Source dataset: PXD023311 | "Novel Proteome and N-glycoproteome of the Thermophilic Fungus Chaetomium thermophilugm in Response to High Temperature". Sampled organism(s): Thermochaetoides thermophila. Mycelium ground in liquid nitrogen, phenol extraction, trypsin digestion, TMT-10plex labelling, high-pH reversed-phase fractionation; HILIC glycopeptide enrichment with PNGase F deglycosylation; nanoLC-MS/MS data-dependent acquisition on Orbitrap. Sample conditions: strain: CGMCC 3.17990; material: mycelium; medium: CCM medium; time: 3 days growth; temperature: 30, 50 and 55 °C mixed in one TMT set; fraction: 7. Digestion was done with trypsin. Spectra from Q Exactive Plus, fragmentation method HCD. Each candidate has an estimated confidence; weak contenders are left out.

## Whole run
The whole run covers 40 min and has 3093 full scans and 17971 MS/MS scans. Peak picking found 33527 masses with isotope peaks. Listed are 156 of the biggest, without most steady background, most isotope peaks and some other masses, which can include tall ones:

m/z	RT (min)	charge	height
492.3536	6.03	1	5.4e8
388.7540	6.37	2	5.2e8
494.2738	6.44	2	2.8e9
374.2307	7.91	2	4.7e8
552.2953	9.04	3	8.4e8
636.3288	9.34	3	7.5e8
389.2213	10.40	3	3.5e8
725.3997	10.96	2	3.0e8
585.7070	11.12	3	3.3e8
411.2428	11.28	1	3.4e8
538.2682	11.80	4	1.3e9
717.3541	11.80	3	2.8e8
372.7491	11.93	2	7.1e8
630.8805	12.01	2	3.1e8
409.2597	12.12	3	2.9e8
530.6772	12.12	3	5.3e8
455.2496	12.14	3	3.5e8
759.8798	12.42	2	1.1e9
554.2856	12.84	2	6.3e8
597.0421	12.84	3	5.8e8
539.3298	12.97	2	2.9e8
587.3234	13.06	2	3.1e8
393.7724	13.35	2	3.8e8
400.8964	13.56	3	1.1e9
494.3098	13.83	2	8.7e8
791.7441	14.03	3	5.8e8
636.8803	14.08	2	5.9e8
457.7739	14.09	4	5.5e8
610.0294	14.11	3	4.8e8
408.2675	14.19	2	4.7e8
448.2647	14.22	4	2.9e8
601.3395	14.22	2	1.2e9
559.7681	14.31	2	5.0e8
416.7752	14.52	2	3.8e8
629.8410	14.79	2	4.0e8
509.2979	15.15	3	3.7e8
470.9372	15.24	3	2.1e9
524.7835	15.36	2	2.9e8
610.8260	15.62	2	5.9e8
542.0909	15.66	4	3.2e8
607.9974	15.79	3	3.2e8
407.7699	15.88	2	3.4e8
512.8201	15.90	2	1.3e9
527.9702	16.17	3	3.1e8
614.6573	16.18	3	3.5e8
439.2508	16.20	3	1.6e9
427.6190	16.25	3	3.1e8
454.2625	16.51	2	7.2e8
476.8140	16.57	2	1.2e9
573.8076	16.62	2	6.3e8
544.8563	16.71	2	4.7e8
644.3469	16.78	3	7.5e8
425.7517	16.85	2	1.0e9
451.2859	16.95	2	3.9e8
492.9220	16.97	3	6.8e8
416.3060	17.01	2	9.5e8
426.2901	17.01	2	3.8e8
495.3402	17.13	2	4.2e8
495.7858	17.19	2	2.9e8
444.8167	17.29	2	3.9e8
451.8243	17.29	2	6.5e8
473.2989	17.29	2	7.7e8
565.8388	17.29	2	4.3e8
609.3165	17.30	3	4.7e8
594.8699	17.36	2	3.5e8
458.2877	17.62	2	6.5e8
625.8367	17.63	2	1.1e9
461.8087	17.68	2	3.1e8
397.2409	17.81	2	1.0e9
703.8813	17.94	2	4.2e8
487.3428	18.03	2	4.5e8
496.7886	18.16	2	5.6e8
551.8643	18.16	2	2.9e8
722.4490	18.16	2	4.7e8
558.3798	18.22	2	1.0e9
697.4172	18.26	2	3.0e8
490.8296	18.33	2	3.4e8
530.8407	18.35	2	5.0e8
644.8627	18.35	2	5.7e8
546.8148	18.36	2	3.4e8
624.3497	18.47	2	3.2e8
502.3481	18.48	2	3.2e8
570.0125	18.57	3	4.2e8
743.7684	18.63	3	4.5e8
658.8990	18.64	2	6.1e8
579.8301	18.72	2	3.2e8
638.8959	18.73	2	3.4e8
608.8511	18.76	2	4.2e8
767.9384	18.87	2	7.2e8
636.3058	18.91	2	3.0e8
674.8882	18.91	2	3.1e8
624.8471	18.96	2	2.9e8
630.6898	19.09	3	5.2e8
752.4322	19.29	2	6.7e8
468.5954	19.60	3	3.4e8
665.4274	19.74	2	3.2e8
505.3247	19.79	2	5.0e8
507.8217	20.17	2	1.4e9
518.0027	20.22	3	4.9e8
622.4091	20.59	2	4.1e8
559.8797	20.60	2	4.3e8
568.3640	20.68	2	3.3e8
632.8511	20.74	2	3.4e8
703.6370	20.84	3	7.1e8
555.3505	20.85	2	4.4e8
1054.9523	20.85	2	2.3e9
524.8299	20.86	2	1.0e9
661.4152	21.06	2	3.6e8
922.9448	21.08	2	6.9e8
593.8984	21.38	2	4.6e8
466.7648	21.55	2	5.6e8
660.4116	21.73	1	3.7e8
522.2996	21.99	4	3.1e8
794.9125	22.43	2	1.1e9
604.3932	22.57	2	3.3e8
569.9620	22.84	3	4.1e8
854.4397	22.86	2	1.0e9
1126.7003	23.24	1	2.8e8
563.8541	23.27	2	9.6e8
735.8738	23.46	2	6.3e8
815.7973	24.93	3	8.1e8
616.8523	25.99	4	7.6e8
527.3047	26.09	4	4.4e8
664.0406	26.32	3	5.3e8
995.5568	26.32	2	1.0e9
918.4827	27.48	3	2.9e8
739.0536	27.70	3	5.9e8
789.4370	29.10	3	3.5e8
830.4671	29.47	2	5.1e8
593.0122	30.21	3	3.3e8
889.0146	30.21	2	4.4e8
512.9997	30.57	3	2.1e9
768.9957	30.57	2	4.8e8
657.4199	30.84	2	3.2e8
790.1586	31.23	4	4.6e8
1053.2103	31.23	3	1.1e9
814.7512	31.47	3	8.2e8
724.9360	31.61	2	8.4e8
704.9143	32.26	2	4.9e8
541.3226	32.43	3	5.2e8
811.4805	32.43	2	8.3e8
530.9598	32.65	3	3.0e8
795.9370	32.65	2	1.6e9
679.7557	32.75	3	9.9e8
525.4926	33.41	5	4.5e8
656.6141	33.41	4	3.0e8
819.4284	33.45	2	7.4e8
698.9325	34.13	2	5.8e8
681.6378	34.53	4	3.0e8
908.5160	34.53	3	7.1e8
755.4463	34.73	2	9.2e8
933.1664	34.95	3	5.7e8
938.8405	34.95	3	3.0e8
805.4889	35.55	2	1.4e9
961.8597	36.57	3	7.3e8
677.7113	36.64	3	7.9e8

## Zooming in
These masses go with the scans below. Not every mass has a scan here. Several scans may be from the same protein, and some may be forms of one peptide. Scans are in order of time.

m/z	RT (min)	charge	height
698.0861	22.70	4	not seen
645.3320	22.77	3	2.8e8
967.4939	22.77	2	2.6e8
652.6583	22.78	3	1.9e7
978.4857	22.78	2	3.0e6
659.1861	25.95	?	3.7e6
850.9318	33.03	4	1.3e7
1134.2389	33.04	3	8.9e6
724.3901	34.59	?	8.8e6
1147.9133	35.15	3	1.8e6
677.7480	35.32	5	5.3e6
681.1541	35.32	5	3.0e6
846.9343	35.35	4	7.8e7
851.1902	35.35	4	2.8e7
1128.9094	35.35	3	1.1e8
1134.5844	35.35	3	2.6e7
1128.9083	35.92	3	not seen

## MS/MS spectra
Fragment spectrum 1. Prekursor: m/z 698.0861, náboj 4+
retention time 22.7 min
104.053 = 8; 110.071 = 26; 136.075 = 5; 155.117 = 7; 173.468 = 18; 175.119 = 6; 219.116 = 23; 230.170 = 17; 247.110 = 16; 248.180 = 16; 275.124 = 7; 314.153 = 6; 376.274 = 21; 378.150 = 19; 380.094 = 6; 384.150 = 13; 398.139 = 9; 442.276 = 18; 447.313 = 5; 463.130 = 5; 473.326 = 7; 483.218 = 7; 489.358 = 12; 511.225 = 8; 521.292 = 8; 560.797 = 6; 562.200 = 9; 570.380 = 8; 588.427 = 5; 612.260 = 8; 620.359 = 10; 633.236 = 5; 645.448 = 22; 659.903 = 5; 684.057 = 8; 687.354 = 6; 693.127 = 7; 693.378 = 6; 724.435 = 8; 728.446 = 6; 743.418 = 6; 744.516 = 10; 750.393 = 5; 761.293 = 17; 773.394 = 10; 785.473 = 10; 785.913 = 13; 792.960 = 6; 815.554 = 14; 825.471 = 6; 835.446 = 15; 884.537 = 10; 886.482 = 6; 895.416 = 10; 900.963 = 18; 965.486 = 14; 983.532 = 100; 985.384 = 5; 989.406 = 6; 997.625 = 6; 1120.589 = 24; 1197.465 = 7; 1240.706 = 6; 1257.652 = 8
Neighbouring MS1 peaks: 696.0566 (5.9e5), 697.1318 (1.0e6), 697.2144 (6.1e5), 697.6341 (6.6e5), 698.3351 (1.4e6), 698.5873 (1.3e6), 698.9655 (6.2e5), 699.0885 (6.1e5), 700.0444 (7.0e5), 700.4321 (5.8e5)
Leading candidate: M(+15.99)VMPGDNVEMVAEIHHPIAMEPGLR [98%]
Fragment matches:
- 104.053: imm M
- 110.071: imm H
- 175.119: y1+
- 219.116: a2+
- 247.110: b2+
- 275.124: int(HH)
- 314.153: b3-CH4SO+
- 378.150: b3+
- 384.150: int(PGDN)
- 442.276: y4+
- 483.218: int(PGDNV)
- 560.797: y10++
- 612.260: int(PGDNVE)
- 750.393: y13++
- 761.293: b7+
- 773.394: y7+
- 785.913: y14++
- 835.446: y15++
- 886.482: y8+
- 900.963: y16++
- 965.486: y17++
- 983.532: y9+
- 989.406: b9+
- 1120.589: y10+
- 1257.652: y11+

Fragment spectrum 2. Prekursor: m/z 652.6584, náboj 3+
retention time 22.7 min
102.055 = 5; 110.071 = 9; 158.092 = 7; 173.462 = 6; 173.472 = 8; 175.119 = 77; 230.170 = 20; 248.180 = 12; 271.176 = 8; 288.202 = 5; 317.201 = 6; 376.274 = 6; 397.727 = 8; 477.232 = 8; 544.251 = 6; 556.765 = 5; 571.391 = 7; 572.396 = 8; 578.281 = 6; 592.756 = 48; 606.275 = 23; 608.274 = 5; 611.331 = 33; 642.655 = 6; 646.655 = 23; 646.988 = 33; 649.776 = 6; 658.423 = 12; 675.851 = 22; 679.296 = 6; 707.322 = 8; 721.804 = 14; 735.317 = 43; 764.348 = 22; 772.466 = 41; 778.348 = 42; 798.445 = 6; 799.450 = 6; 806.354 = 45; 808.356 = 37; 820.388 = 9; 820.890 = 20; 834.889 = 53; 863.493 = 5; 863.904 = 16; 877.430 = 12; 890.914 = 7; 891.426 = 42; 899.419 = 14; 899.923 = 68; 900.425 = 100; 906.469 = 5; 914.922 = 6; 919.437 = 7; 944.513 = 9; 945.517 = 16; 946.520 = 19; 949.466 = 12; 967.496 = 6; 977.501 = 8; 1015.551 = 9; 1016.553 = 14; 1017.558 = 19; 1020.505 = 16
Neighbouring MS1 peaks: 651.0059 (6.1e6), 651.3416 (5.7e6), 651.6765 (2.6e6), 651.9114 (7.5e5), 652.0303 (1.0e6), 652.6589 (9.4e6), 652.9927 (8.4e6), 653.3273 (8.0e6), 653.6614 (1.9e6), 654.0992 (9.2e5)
Leading candidate: (+229.16)-SC(+57.02)EEAIAGDNSGLLLR with a sodium ion in place of a proton (+21.982 Da); the site is not settled [90%]
Fragment matches:
- 102.055: imm E
- 158.092: y1-NH3+
- 175.119: y1+
- 230.170: intact tag
- 271.176: y2-NH3+
- 288.202: y2+
- 317.201: b1+
- 477.232: b2+
- 571.391: y5+
- 578.281: a3+
- 606.275: b3+
- 611.331: y12++
- 646.655: precursor-H2O+++
- 646.988: precursor-NH3+++
- 658.423: y6+
- 675.851: y13++
- 707.322: a4+
- 735.317: b4+
- 772.466: y7+
- 806.354: b5+
- 820.388: y15++
- 919.437: b6+
- 949.466: y9-NH3+
- 1020.505: y10-NH3+

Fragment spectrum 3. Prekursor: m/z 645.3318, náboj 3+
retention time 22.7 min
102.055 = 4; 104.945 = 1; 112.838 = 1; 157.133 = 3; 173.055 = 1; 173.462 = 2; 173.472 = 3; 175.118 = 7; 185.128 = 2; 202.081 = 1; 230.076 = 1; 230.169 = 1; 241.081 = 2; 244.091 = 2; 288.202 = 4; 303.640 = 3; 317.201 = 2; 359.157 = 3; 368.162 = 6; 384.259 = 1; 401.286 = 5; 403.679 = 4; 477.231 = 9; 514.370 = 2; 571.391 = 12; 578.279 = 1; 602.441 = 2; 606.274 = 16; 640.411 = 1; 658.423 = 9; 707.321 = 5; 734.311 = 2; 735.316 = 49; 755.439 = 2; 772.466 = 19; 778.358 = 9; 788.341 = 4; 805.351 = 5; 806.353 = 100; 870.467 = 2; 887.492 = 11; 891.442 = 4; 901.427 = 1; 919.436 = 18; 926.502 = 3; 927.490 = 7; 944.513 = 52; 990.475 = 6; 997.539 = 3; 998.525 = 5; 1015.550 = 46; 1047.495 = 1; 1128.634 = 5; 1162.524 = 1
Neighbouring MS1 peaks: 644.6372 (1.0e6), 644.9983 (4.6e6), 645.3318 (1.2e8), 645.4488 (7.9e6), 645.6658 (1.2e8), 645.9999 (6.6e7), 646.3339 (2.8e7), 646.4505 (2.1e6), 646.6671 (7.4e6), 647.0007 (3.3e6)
Compared with scan 2, this peptide measures about 21.98 Da lighter. The peaks in common include scan 2's b4+, b5+, b6+, y1+, y2+, y5+, y6+ and y7+.
Leading candidate: (+229.16)-SC(+57.02)EEAIAGDNSGLLLR [99%]
Fragment matches:
- 102.055: imm E
- 157.133: int(AI-CO)
- 173.055: int(GD)
- 175.118: y1+
- 185.128: int(AI)
- 202.081: int(NS)
- 230.076: int(DN)
- 230.169: intact tag
- 244.091: int(AGD)
- 288.202: y2+
- 317.201: b1+
- 384.259: y3-NH3+
- 401.286: y3+
- 477.231: b2+
- 514.370: y4+
- 571.391: y5+
- 578.279: a3+
- 606.274: b3+
- 640.411: y6-H2O+
- 658.423: y6+
- 707.321: a4+
- 735.316: b4+
- 755.439: y7-NH3+
- 772.466: y7+
- 778.358: a5+
- 788.341: b5-H2O+
- 806.353: b5+
- 870.467: y8-NH3+
- 887.492: y8+
- 891.442: a6+
- 901.427: b6-H2O+
- 919.436: b6+
- 926.502: y9-H2O+
- 927.490: y9-NH3+
- 944.513: y9+
- 990.475: b7+
- 997.539: y10-H2O+
- 998.525: y10-NH3+
- 1015.550: y10+
- 1047.495: b8+
- 1128.634: y11+
- 1162.524: b9+

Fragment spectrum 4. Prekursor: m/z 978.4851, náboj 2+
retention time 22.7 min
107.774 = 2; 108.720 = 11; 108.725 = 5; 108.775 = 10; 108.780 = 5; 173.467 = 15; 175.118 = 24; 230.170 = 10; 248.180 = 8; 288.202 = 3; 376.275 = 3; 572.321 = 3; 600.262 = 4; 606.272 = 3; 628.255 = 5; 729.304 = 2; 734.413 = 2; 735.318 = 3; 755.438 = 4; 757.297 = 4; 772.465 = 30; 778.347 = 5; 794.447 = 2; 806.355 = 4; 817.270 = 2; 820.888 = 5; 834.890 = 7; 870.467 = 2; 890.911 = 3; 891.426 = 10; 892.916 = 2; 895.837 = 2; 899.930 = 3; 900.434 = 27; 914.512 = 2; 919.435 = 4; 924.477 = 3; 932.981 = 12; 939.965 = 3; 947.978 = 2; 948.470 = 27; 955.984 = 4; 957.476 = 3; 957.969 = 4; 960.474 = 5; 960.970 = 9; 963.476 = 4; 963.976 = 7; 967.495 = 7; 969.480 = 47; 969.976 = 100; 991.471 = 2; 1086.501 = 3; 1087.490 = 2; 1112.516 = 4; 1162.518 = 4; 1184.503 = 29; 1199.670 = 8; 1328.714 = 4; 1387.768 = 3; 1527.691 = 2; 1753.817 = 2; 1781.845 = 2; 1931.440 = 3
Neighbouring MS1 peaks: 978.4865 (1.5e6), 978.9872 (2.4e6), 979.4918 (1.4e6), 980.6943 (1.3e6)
Leading candidate: (+229.16)-SC(+57.02)EEAIAGDNSGLLLR with a sodium ion in place of a proton (+21.982 Da); the site is not settled [40%]
Fragment matches:
- 175.118: y1+
- 230.170: intact tag
- 288.202: y2+
- 600.262: a3+
- 628.255: b3+
- 729.304: a4+
- 755.438: y7-NH3+
- 757.297: b4+
- 772.465: y7+
- 870.467: y8-NH3+
- 969.480: precursor-H2O++
- 969.976: precursor-NH3++
- 1184.503: b9+
- 1199.670: y12+
- 1328.714: y13+
- 1781.845: b15+

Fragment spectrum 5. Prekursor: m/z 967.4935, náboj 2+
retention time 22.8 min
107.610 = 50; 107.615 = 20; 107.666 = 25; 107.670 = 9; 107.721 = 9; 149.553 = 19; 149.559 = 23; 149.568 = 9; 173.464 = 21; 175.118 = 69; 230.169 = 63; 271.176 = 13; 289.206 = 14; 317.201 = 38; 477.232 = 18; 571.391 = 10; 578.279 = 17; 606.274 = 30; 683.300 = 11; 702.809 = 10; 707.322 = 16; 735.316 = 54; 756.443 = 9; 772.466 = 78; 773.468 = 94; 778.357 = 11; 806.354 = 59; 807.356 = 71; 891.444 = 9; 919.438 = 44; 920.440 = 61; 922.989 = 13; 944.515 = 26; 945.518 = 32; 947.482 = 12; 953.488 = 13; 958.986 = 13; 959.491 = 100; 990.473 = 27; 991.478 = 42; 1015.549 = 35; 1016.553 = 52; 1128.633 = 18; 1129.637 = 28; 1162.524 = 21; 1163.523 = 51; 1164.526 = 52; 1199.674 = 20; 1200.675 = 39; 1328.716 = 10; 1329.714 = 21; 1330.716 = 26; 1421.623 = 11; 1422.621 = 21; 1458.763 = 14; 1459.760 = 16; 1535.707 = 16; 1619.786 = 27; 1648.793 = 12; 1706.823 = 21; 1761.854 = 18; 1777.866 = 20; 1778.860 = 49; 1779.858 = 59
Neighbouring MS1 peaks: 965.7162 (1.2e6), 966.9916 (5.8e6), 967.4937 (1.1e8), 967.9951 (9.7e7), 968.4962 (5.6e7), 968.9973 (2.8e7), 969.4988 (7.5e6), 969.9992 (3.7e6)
The same neutral mass as scan 3, at another charge and at about the same time. Shared peaks include scan 3's b7+, b9+, y1+, y5+, y7+, y9+, y10+ and y11+.
Leading candidate: (+229.16)-SC(+57.02)EEAIAGDNSGLLLR [99%]
Fragment matches:
- 175.118: y1+
- 230.169: intact tag
- 271.176: y2-NH3+
- 289.206: a1+
- 317.201: b1+
- 477.232: b2+
- 571.391: y5+
- 578.279: a3+
- 606.274: b3+
- 707.322: a4+
- 735.316: b4+
- 772.466: y7+
- 778.357: a5+
- 806.354: b5+
- 891.444: a6+
- 919.438: b6+
- 944.515: y9+
- 958.986: precursor-NH3++
- 990.473: b7+
- 1015.549: y10+
- 1128.633: y11+
- 1162.524: b9+
- 1199.674: y12+
- 1328.716: y13+

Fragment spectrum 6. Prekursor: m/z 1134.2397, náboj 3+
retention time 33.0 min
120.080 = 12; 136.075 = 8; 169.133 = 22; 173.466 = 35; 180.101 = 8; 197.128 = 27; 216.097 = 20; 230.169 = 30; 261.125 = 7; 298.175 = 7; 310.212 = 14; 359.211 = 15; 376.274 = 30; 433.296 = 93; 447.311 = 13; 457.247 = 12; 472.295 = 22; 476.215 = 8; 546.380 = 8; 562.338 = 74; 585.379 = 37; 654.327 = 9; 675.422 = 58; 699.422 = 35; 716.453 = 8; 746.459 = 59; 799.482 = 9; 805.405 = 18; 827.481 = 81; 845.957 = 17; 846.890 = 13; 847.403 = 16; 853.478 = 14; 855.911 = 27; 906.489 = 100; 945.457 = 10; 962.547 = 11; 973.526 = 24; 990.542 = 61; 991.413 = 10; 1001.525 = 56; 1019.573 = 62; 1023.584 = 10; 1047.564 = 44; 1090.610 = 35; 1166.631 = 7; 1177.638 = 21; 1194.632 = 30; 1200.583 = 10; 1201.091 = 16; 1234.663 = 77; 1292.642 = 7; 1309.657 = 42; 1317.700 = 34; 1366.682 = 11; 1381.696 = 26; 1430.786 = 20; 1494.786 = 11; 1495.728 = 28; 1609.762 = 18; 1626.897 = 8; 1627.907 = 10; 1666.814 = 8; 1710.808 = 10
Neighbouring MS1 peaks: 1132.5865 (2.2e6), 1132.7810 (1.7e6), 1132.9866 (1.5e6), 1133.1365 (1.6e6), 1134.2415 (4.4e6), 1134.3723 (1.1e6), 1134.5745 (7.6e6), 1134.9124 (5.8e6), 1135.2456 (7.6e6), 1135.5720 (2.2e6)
Leading candidate: (+229.16)-ELLNQYGFDGENTPVIM(+15.99)GSALC(+57.02)ALEGK(+229.16) [99%]
Fragment matches:
- 120.080: imm F
- 136.075: imm Y
- 169.133: int(PV-CO)
- 197.128: int(PV)
- 216.097: int(NT)
- 230.169: intact tag
- 261.125: int(IM(+15.99))
- 298.175: int(TPV)
- 310.212: int(PVI)
- 359.211: b1+
- 376.274: y1+
- 433.296: y2+
- 457.247: int(PVIM(+15.99))
- 472.295: b2+
- 562.338: y3+
- 585.379: b3+
- 675.422: y4+
- 699.422: b4+
- 746.459: y5+
- 799.482: a5+
- 827.481: b5+
- 845.957: y14++
- 906.489: y6+
- 962.547: a6+
- 990.542: b6+
- 1019.573: y7+
- 1047.564: b7+
- 1090.610: y8+
- 1166.631: a8+
- 1177.638: y9+
- 1194.632: b8+
- 1234.663: y10+
- 1292.642: b9-NH3+
- 1309.657: b9+
- 1317.700: y11-CH4SO+
- 1366.682: b10+
- 1381.696: y11+
- 1430.786: y12-CH4SO+
- 1494.786: y12+
- 1495.728: b11+
- 1609.762: b12+
- 1626.897: y14-CH4SO+
- 1627.907: y14-CH4SO+ M+1
- 1710.808: b13+

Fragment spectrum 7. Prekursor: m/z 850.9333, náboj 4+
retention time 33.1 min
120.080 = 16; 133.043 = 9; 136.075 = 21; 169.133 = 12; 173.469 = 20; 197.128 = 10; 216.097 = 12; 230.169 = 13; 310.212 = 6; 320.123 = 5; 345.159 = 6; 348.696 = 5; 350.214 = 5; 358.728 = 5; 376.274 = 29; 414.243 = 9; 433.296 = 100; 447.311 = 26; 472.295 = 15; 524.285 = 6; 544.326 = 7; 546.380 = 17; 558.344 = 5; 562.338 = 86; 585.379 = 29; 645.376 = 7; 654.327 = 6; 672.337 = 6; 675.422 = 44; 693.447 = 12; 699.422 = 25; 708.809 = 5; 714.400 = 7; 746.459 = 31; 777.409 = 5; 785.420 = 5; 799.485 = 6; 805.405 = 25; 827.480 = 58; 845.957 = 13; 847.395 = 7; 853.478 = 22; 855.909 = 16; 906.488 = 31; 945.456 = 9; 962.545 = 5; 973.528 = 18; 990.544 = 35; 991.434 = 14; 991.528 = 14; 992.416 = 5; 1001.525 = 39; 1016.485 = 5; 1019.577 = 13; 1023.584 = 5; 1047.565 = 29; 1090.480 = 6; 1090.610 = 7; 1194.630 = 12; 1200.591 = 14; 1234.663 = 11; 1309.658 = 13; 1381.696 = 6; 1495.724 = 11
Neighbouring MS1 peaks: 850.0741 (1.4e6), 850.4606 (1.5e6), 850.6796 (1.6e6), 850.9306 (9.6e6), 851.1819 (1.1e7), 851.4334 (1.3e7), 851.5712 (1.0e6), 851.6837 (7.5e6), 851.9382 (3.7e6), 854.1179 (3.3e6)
Same neutral mass as scan 6, at another charge and at about the same time. Recurring here: scan 6's y4+, y5+, y6+, y7+, y8+, y10+, y11+ and y14++.
Leading candidate: (+229.16)-ELLNQYGFDGENTPVIM(+15.99)GSALC(+57.02)ALEGK(+229.16) [99%]
Fragment matches:
- 120.080: imm F
- 133.043: imm C(cam)
- 136.075: imm Y
- 169.133: int(PV-CO)
- 197.128: int(PV)
- 216.097: int(NT)
- 230.169: intact tag
- 310.212: int(PVI)
- 320.123: int(GFD)
- 345.159: int(ALC(+57.02))
- 376.274: y1+
- 433.296: y2+
- 472.295: b2+
- 544.326: y3-H2O+
- 562.338: y3+
- 585.379: b3+
- 675.422: y4+
- 699.422: b4+
- 746.459: y5+
- 799.485: a5+
- 827.480: b5+
- 845.957: y14++
- 906.488: y6+
- 962.545: a6+
- 990.544: b6+
- 1019.577: y7+
- 1047.565: b7+
- 1090.610: y8+
- 1194.630: b8+
- 1234.663: y10+
- 1309.658: b9+
- 1381.696: y11+
- 1495.724: b11+

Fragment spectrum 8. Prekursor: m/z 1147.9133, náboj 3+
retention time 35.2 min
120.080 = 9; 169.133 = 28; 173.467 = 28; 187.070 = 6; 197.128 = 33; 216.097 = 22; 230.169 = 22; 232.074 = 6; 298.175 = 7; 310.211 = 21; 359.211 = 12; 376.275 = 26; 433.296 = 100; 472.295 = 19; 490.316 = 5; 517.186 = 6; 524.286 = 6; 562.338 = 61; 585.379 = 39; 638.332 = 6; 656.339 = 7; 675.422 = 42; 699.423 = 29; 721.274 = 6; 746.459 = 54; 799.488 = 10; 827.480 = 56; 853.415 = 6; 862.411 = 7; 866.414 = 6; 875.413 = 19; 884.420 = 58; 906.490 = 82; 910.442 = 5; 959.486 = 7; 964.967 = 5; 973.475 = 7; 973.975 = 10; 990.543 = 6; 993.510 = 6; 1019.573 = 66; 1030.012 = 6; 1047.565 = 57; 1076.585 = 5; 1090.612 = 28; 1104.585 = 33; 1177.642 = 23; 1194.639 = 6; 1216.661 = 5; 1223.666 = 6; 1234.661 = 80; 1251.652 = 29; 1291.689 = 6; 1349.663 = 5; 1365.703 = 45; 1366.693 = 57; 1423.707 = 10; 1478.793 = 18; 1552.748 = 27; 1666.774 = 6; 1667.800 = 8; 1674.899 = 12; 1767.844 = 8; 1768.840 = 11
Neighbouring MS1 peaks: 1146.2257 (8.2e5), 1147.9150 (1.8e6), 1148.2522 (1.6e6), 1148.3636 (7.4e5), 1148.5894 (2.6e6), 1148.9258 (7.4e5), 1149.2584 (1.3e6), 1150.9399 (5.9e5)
Leading candidate: (+229.16)-ELLNQYGFD(+57.02)GENTPVIMGSALC(+57.02)ALEGK(+229.16) [50%] / (+229.16)-ELLNQYGFDGE(+57.02)NTPVIMGSALC(+57.02)ALEGK(+229.16) [10%]
The peaks do not settle the modification site.
Fragment matches, taking the likeliest candidate:
- 120.080: imm F
- 169.133: int(PV-CO)
- 187.070: int(GE)
- 197.128: int(PV)
- 216.097: int(NT)
- 230.169: intact tag
- 232.074: int(C(+57.02)A)
- 298.175: int(TPV)
- 310.211: int(PVI)
- 359.211: b1+
- 376.275: y1+
- 433.296: y2+
- 472.295: b2+
- 562.338: y3+
- 585.379: b3+
- 675.422: y4+
- 699.423: b4+
- 746.459: y5+
- 799.488: a5+
- 827.480: b5+
- 906.490: y6+
- 990.543: b6+
- 1019.573: y7+
- 1030.012: y18-NH3++
- 1047.565: b7+
- 1090.612: y8+
- 1177.642: y9+
- 1194.639: b8+
- 1216.661: y10-H2O+
- 1234.661: y10+
- 1349.663: b9-NH3+
- 1365.703: y11+
- 1423.707: b10+
- 1478.793: y12+
- 1552.748: b11+
- 1666.774: b12+
- 1674.899: y14+
- 1767.844: b13+
- 1768.840: b13+ M+1

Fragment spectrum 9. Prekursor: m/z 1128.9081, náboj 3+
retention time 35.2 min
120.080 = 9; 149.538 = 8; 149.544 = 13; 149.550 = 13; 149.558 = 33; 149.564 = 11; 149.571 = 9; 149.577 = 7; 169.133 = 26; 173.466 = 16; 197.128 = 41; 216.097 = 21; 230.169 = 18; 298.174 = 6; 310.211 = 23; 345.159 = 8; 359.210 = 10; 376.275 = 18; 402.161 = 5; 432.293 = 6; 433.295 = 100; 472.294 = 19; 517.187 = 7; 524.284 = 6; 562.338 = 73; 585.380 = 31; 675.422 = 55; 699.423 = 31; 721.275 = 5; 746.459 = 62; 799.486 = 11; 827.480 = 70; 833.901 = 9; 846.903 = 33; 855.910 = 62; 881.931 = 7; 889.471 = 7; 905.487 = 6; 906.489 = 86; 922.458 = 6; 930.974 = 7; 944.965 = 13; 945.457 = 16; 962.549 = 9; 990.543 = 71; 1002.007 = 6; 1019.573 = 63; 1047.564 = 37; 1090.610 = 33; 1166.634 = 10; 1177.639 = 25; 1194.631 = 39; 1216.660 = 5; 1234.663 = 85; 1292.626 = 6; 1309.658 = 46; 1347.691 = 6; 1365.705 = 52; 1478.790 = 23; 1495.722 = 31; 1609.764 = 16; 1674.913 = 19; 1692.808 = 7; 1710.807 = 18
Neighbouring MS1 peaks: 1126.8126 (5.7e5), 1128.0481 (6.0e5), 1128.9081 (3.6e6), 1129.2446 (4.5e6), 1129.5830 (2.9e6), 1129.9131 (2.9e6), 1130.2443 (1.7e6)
Against scan 6, this peptide measures about 15.99 Da lighter. The peaks in common include scan 6's y3+, y4+, y5+, y6+, y7+, y8+, y9+ and y10+. Moved by the same mass: that scan's y11+ to 1365.705, y12+ to 1478.790.
Leading candidate: (+229.16)-ELLNQYGFDGENTPVIMGSALC(+57.02)ALEGK(+229.16) [99%]
Fragment matches:
- 120.080: imm F
- 169.133: int(PV-CO)
- 197.128: int(PV)
- 216.097: int(NT)
- 230.169: intact tag
- 298.174: int(TPV)
- 310.211: int(PVI)
- 345.159: int(ALC(+57.02))
- 359.210: b1+
- 376.275: y1+
- 402.161: int(GENT)
- 433.295: y2+
- 472.294: b2+
- 562.338: y3+
- 585.380: b3+
- 675.422: y4+
- 699.423: b4+
- 746.459: y5+
- 799.486: a5+
- 827.480: b5+
- 906.489: y6+
- 962.549: a6+
- 990.543: b6+
- 1019.573: y7+
- 1047.564: b7+
- 1090.610: y8+
- 1166.634: a8+
- 1177.639: y9+
- 1194.631: b8+
- 1216.660: y10-H2O+
- 1234.663: y10+
- 1292.626: b9-NH3+
- 1309.658: b9+
- 1347.691: y11-H2O+
- 1365.705: y11+
- 1478.790: y12+
- 1495.722: b11+
- 1609.764: b12+
- 1674.913: y14+
- 1692.808: b13-H2O+
- 1710.807: b13+

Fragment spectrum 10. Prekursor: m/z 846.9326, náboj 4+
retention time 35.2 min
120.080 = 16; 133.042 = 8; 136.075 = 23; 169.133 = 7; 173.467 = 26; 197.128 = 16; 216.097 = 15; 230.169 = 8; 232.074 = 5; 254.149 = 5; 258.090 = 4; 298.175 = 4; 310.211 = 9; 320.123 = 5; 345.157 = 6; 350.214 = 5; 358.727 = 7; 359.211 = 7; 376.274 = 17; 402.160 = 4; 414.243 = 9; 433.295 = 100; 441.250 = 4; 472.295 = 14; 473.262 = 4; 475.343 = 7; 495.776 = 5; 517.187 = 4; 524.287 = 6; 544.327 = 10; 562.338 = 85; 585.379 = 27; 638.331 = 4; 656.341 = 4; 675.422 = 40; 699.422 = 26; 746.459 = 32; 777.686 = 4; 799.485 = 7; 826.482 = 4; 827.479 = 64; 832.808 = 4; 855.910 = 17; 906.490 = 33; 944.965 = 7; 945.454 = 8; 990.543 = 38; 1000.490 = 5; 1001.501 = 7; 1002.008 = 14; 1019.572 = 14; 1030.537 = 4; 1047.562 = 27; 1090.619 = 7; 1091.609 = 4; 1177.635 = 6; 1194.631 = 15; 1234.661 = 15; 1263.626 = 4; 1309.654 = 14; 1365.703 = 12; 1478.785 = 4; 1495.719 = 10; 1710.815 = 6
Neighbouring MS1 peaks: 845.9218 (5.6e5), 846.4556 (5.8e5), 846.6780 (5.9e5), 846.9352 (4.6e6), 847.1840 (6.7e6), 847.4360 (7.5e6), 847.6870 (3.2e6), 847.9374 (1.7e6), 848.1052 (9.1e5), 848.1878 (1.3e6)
Same neutral mass as scan 9, in a different charge state and at about the same time. Recurring here: scan 9's y4+, y5+, y6+, y7+, y9+, y10+, y11+ and y12+.
Leading candidate: (+229.16)-ELLNQYGFDGENTPVIMGSALC(+57.02)ALEGK(+229.16) [99%]
Fragment matches:
- 120.080: imm F
- 133.042: imm C(cam)
- 136.075: imm Y
- 169.133: int(PV-CO)
- 197.128: int(PV)
- 216.097: int(NT)
- 230.169: intact tag
- 232.074: int(C(+57.02)A)
- 298.175: int(TPV)
- 310.211: int(PVI)
- 320.123: int(GFD)
- 345.157: int(ALC(+57.02))
- 359.211: b1+
- 376.274: y1+
- 402.160: int(GENT)
- 433.295: y2+
- 441.250: int(PVIM)
- 472.295: b2+
- 544.327: y3-H2O+
- 562.338: y3+
- 585.379: b3+
- 675.422: y4+
- 699.422: b4+
- 746.459: y5+
- 799.485: a5+
- 827.479: b5+
- 906.490: y6+
- 990.543: b6+
- 1001.501: y17-NH3++
- 1002.008: y17-NH3++ M+1
- 1019.572: y7+
- 1030.537: b7-NH3+
- 1047.562: b7+
- 1177.635: y9+
- 1194.631: b8+
- 1234.661: y10+
- 1309.654: b9+
- 1365.703: y11+
- 1478.785: y12+
- 1495.719: b11+
- 1710.815: b13+

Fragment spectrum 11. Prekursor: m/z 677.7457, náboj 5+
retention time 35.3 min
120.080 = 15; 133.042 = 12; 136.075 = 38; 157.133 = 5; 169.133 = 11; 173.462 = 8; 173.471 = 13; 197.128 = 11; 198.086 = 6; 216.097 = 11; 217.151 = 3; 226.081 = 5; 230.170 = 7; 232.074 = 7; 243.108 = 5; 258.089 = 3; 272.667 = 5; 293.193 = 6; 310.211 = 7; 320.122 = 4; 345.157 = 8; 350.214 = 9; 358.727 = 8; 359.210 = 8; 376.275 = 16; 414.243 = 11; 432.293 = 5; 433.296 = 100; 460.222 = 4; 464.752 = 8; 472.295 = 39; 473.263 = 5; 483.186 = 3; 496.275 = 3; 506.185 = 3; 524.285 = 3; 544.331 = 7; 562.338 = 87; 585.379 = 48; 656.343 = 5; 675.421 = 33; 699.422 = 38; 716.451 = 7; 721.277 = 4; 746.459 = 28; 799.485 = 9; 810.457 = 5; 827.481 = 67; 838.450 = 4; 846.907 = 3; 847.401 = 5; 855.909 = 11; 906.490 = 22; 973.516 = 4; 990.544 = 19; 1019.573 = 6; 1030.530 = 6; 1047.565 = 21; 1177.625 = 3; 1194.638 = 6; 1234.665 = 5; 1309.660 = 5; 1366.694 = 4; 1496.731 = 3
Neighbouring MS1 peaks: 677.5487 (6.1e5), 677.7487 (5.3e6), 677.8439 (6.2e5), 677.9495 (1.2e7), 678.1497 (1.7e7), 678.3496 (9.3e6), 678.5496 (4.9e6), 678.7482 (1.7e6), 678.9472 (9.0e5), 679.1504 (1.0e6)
The same neutral mass as scan 10, at another charge and at about the same time. Shared peaks include that scan's y1+, y2+, y3+, y4+, y5+, y6+, y7+ and y10+.
Leading candidate: (+229.16)-ELLNQYGFDGENTPVIMGSALC(+57.02)ALEGK(+229.16) [99%]
Fragment matches:
- 120.080: imm F
- 133.042: imm C(cam)
- 136.075: imm Y
- 169.133: int(PV-CO)
- 197.128: int(PV)
- 198.086: int(NT-H2O)
- 216.097: int(NT)
- 217.151: y2++
- 230.170: intact tag
- 232.074: int(C(+57.02)A)
- 243.108: int(NQ)
- 272.667: y3-H2O++
- 310.211: int(PVI)
- 320.122: int(GFD)
- 345.157: int(ALC(+57.02))
- 359.210: b1+
- 376.275: y1+
- 433.296: y2+
- 472.295: b2+
- 483.186: int(YGFD)
- 544.331: y3-H2O+
- 562.338: y3+
- 585.379: b3+
- 675.421: y4+
- 699.422: b4+
- 746.459: y5+
- 799.485: a5+
- 810.457: b5-NH3+
- 827.481: b5+
- 906.490: y6+
- 973.516: b6-NH3+
- 990.544: b6+
- 1019.573: y7+
- 1030.530: b7-NH3+
- 1047.565: b7+
- 1194.638: b8+
- 1234.665: y10+
- 1309.660: b9+

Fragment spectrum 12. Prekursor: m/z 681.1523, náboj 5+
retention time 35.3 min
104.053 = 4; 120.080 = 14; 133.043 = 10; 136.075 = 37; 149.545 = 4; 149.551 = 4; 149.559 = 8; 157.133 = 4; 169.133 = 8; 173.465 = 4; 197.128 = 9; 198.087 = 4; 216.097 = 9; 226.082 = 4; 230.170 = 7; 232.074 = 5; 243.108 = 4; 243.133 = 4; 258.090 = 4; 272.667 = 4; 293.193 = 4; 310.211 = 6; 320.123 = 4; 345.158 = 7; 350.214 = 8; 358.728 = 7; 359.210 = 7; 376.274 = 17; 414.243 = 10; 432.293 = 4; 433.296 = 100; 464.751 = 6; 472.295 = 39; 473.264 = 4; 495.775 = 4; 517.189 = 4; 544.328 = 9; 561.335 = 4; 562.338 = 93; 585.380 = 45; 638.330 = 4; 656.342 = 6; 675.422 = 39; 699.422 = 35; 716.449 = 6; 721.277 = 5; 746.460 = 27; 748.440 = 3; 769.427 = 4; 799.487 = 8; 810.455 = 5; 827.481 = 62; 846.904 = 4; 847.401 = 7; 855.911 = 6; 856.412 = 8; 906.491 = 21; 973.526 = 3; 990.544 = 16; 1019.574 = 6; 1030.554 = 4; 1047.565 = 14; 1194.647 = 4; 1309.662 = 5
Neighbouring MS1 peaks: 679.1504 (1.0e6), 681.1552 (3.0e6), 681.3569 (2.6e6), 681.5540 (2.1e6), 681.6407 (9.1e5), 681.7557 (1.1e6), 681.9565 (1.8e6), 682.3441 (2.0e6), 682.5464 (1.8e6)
Leading candidate: (+229.16)-ELLNQYGFDGENTPVIM(+15.99)GSALC(+57.02)ALEGK(+229.16) at M+1 [90%]
Fragment matches:
- 104.053: imm M
- 120.080: imm F
- 133.043: imm C(cam)
- 136.075: imm Y
- 169.133: int(PV-CO)
- 197.128: int(PV)
- 198.087: int(NT-H2O)
- 216.097: int(NT)
- 230.170: intact tag
- 232.074: int(C(+57.02)A)
- 243.108: int(NQ)
- 243.133: int(LE)
- 272.667: y3-H2O++
- 310.211: int(PVI)
- 320.123: int(GFD)
- 345.158: int(ALC(+57.02))
- 359.210: b1+
- 376.274: y1+
- 433.296: y2+
- 472.295: b2+
- 544.328: y3-H2O+
- 562.338: y3+
- 585.380: b3+
- 675.422: y4+
- 699.422: b4+
- 746.460: y5+
- 799.487: a5+
- 810.455: b5-NH3+
- 827.481: b5+
- 906.491: y6+
- 990.544: b6+
- 1019.574: y7+
- 1047.565: b7+
- 1309.662: b9+

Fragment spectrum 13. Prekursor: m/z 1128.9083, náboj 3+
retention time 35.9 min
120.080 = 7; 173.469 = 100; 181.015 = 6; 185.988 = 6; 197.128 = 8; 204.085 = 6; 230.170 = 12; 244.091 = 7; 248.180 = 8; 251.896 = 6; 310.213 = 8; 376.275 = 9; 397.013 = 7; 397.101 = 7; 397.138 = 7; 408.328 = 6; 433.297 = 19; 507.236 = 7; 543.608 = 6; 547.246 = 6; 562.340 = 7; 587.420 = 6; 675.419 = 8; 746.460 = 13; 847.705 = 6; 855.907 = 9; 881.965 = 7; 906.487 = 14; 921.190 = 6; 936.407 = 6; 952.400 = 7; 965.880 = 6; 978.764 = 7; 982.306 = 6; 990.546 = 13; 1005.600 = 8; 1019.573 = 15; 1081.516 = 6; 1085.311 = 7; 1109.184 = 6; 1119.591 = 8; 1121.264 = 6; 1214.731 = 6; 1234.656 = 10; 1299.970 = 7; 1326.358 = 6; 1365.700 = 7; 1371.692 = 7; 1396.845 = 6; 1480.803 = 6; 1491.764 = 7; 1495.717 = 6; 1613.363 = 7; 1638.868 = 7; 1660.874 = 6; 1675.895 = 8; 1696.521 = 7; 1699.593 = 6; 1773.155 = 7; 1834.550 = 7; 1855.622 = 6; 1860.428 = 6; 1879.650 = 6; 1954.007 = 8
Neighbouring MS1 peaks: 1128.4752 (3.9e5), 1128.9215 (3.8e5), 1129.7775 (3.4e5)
The same precursor as scan 9. The peaks in common include scan 9's y2+, y3+, y4+, y5+, y6+, y7+, y10+ and y11+.
Leading candidate: (+229.16)-ELLNQYGFDGENTPVIMGSALC(+57.02)ALEGK(+229.16) [90%]
Fragment matches:
- 120.080: imm F
- 230.170: intact tag
- 310.213: int(PVI)
- 376.275: y1+
- 433.297: y2+
- 562.340: y3+
- 675.419: y4+
- 746.460: y5+
- 906.487: y6+
- 990.546: b6+
- 1019.573: y7+
- 1234.656: y10+
- 1365.700: y11+
- 1495.717: b11+

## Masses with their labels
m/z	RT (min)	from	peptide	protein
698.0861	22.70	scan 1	M(+15.99)VMPGDNVEMVAEIHHPIAMEPGLR	Elongation factor Tu (G0SGB5)
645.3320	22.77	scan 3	(+229.16)-SC(+57.02)EEAIAGDNSGLLLR	Elongation factor Tu (G0SGB5)
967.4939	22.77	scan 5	(+229.16)-SC(+57.02)EEAIAGDNSGLLLR	Elongation factor Tu (G0SGB5)
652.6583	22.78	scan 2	(+229.16)-SC(+57.02)EEAIAGDNSGLLLR with a sodium ion in place of a proton (+21.982 Da) (unlocalised)	Elongation factor Tu (G0SGB5)
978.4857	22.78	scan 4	(+229.16)-SC(+57.02)EEAIAGDNSGLLLR and a sodium ion in place of a proton (+21.982 Da), position not fixed by the fragments (only a guess)	Elongation factor Tu (G0SGB5), if the peptide is right
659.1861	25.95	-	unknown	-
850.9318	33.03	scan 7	(+229.16)-ELLNQYGFDGENTPVIM(+15.99)GSALC(+57.02)ALEGK(+229.16)	Elongation factor Tu (G0SGB5)
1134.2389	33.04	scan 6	(+229.16)-ELLNQYGFDGENTPVIM(+15.99)GSALC(+57.02)ALEGK(+229.16)	Elongation factor Tu (G0SGB5)
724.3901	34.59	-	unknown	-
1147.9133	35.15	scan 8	(+229.16)-ELLNQYGFD(+57.02)GENTPVIMGSALC(+57.02)ALEGK(+229.16) (only a guess)	Elongation factor Tu (G0SGB5), if the peptide is right
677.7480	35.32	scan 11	(+229.16)-ELLNQYGFDGENTPVIMGSALC(+57.02)ALEGK(+229.16)	Elongation factor Tu (G0SGB5)
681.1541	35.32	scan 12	(+229.16)-ELLNQYGFDGENTPVIM(+15.99)GSALC(+57.02)ALEGK(+229.16) at M+1	Elongation factor Tu (G0SGB5)
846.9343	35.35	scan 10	(+229.16)-ELLNQYGFDGENTPVIMGSALC(+57.02)ALEGK(+229.16)	Elongation factor Tu (G0SGB5)
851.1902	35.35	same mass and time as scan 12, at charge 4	(+229.16)-ELLNQYGFDGENTPVIM(+15.99)GSALC(+57.02)ALEGK(+229.16) at M+1	Elongation factor Tu (G0SGB5)
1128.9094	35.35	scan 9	(+229.16)-ELLNQYGFDGENTPVIMGSALC(+57.02)ALEGK(+229.16)	Elongation factor Tu (G0SGB5)
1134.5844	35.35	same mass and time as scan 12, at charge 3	(+229.16)-ELLNQYGFDGENTPVIM(+15.99)GSALC(+57.02)ALEGK(+229.16) at M+1	Elongation factor Tu (G0SGB5)
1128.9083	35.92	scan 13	(+229.16)-ELLNQYGFDGENTPVIMGSALC(+57.02)ALEGK(+229.16)	Elongation factor Tu (G0SGB5)

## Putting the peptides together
- Scans 1, 2, 3, 5, 6, 7, 9, 10, 11, 12 and 13: 3 peptides of Elongation factor Tu (CTHT_0065730, G0SGB5, Chaetomium thermophilum). These scans cover residues 198-224, 310-325 and 400-424 of its 444 residues. Scans 4 and 8 may belong here too.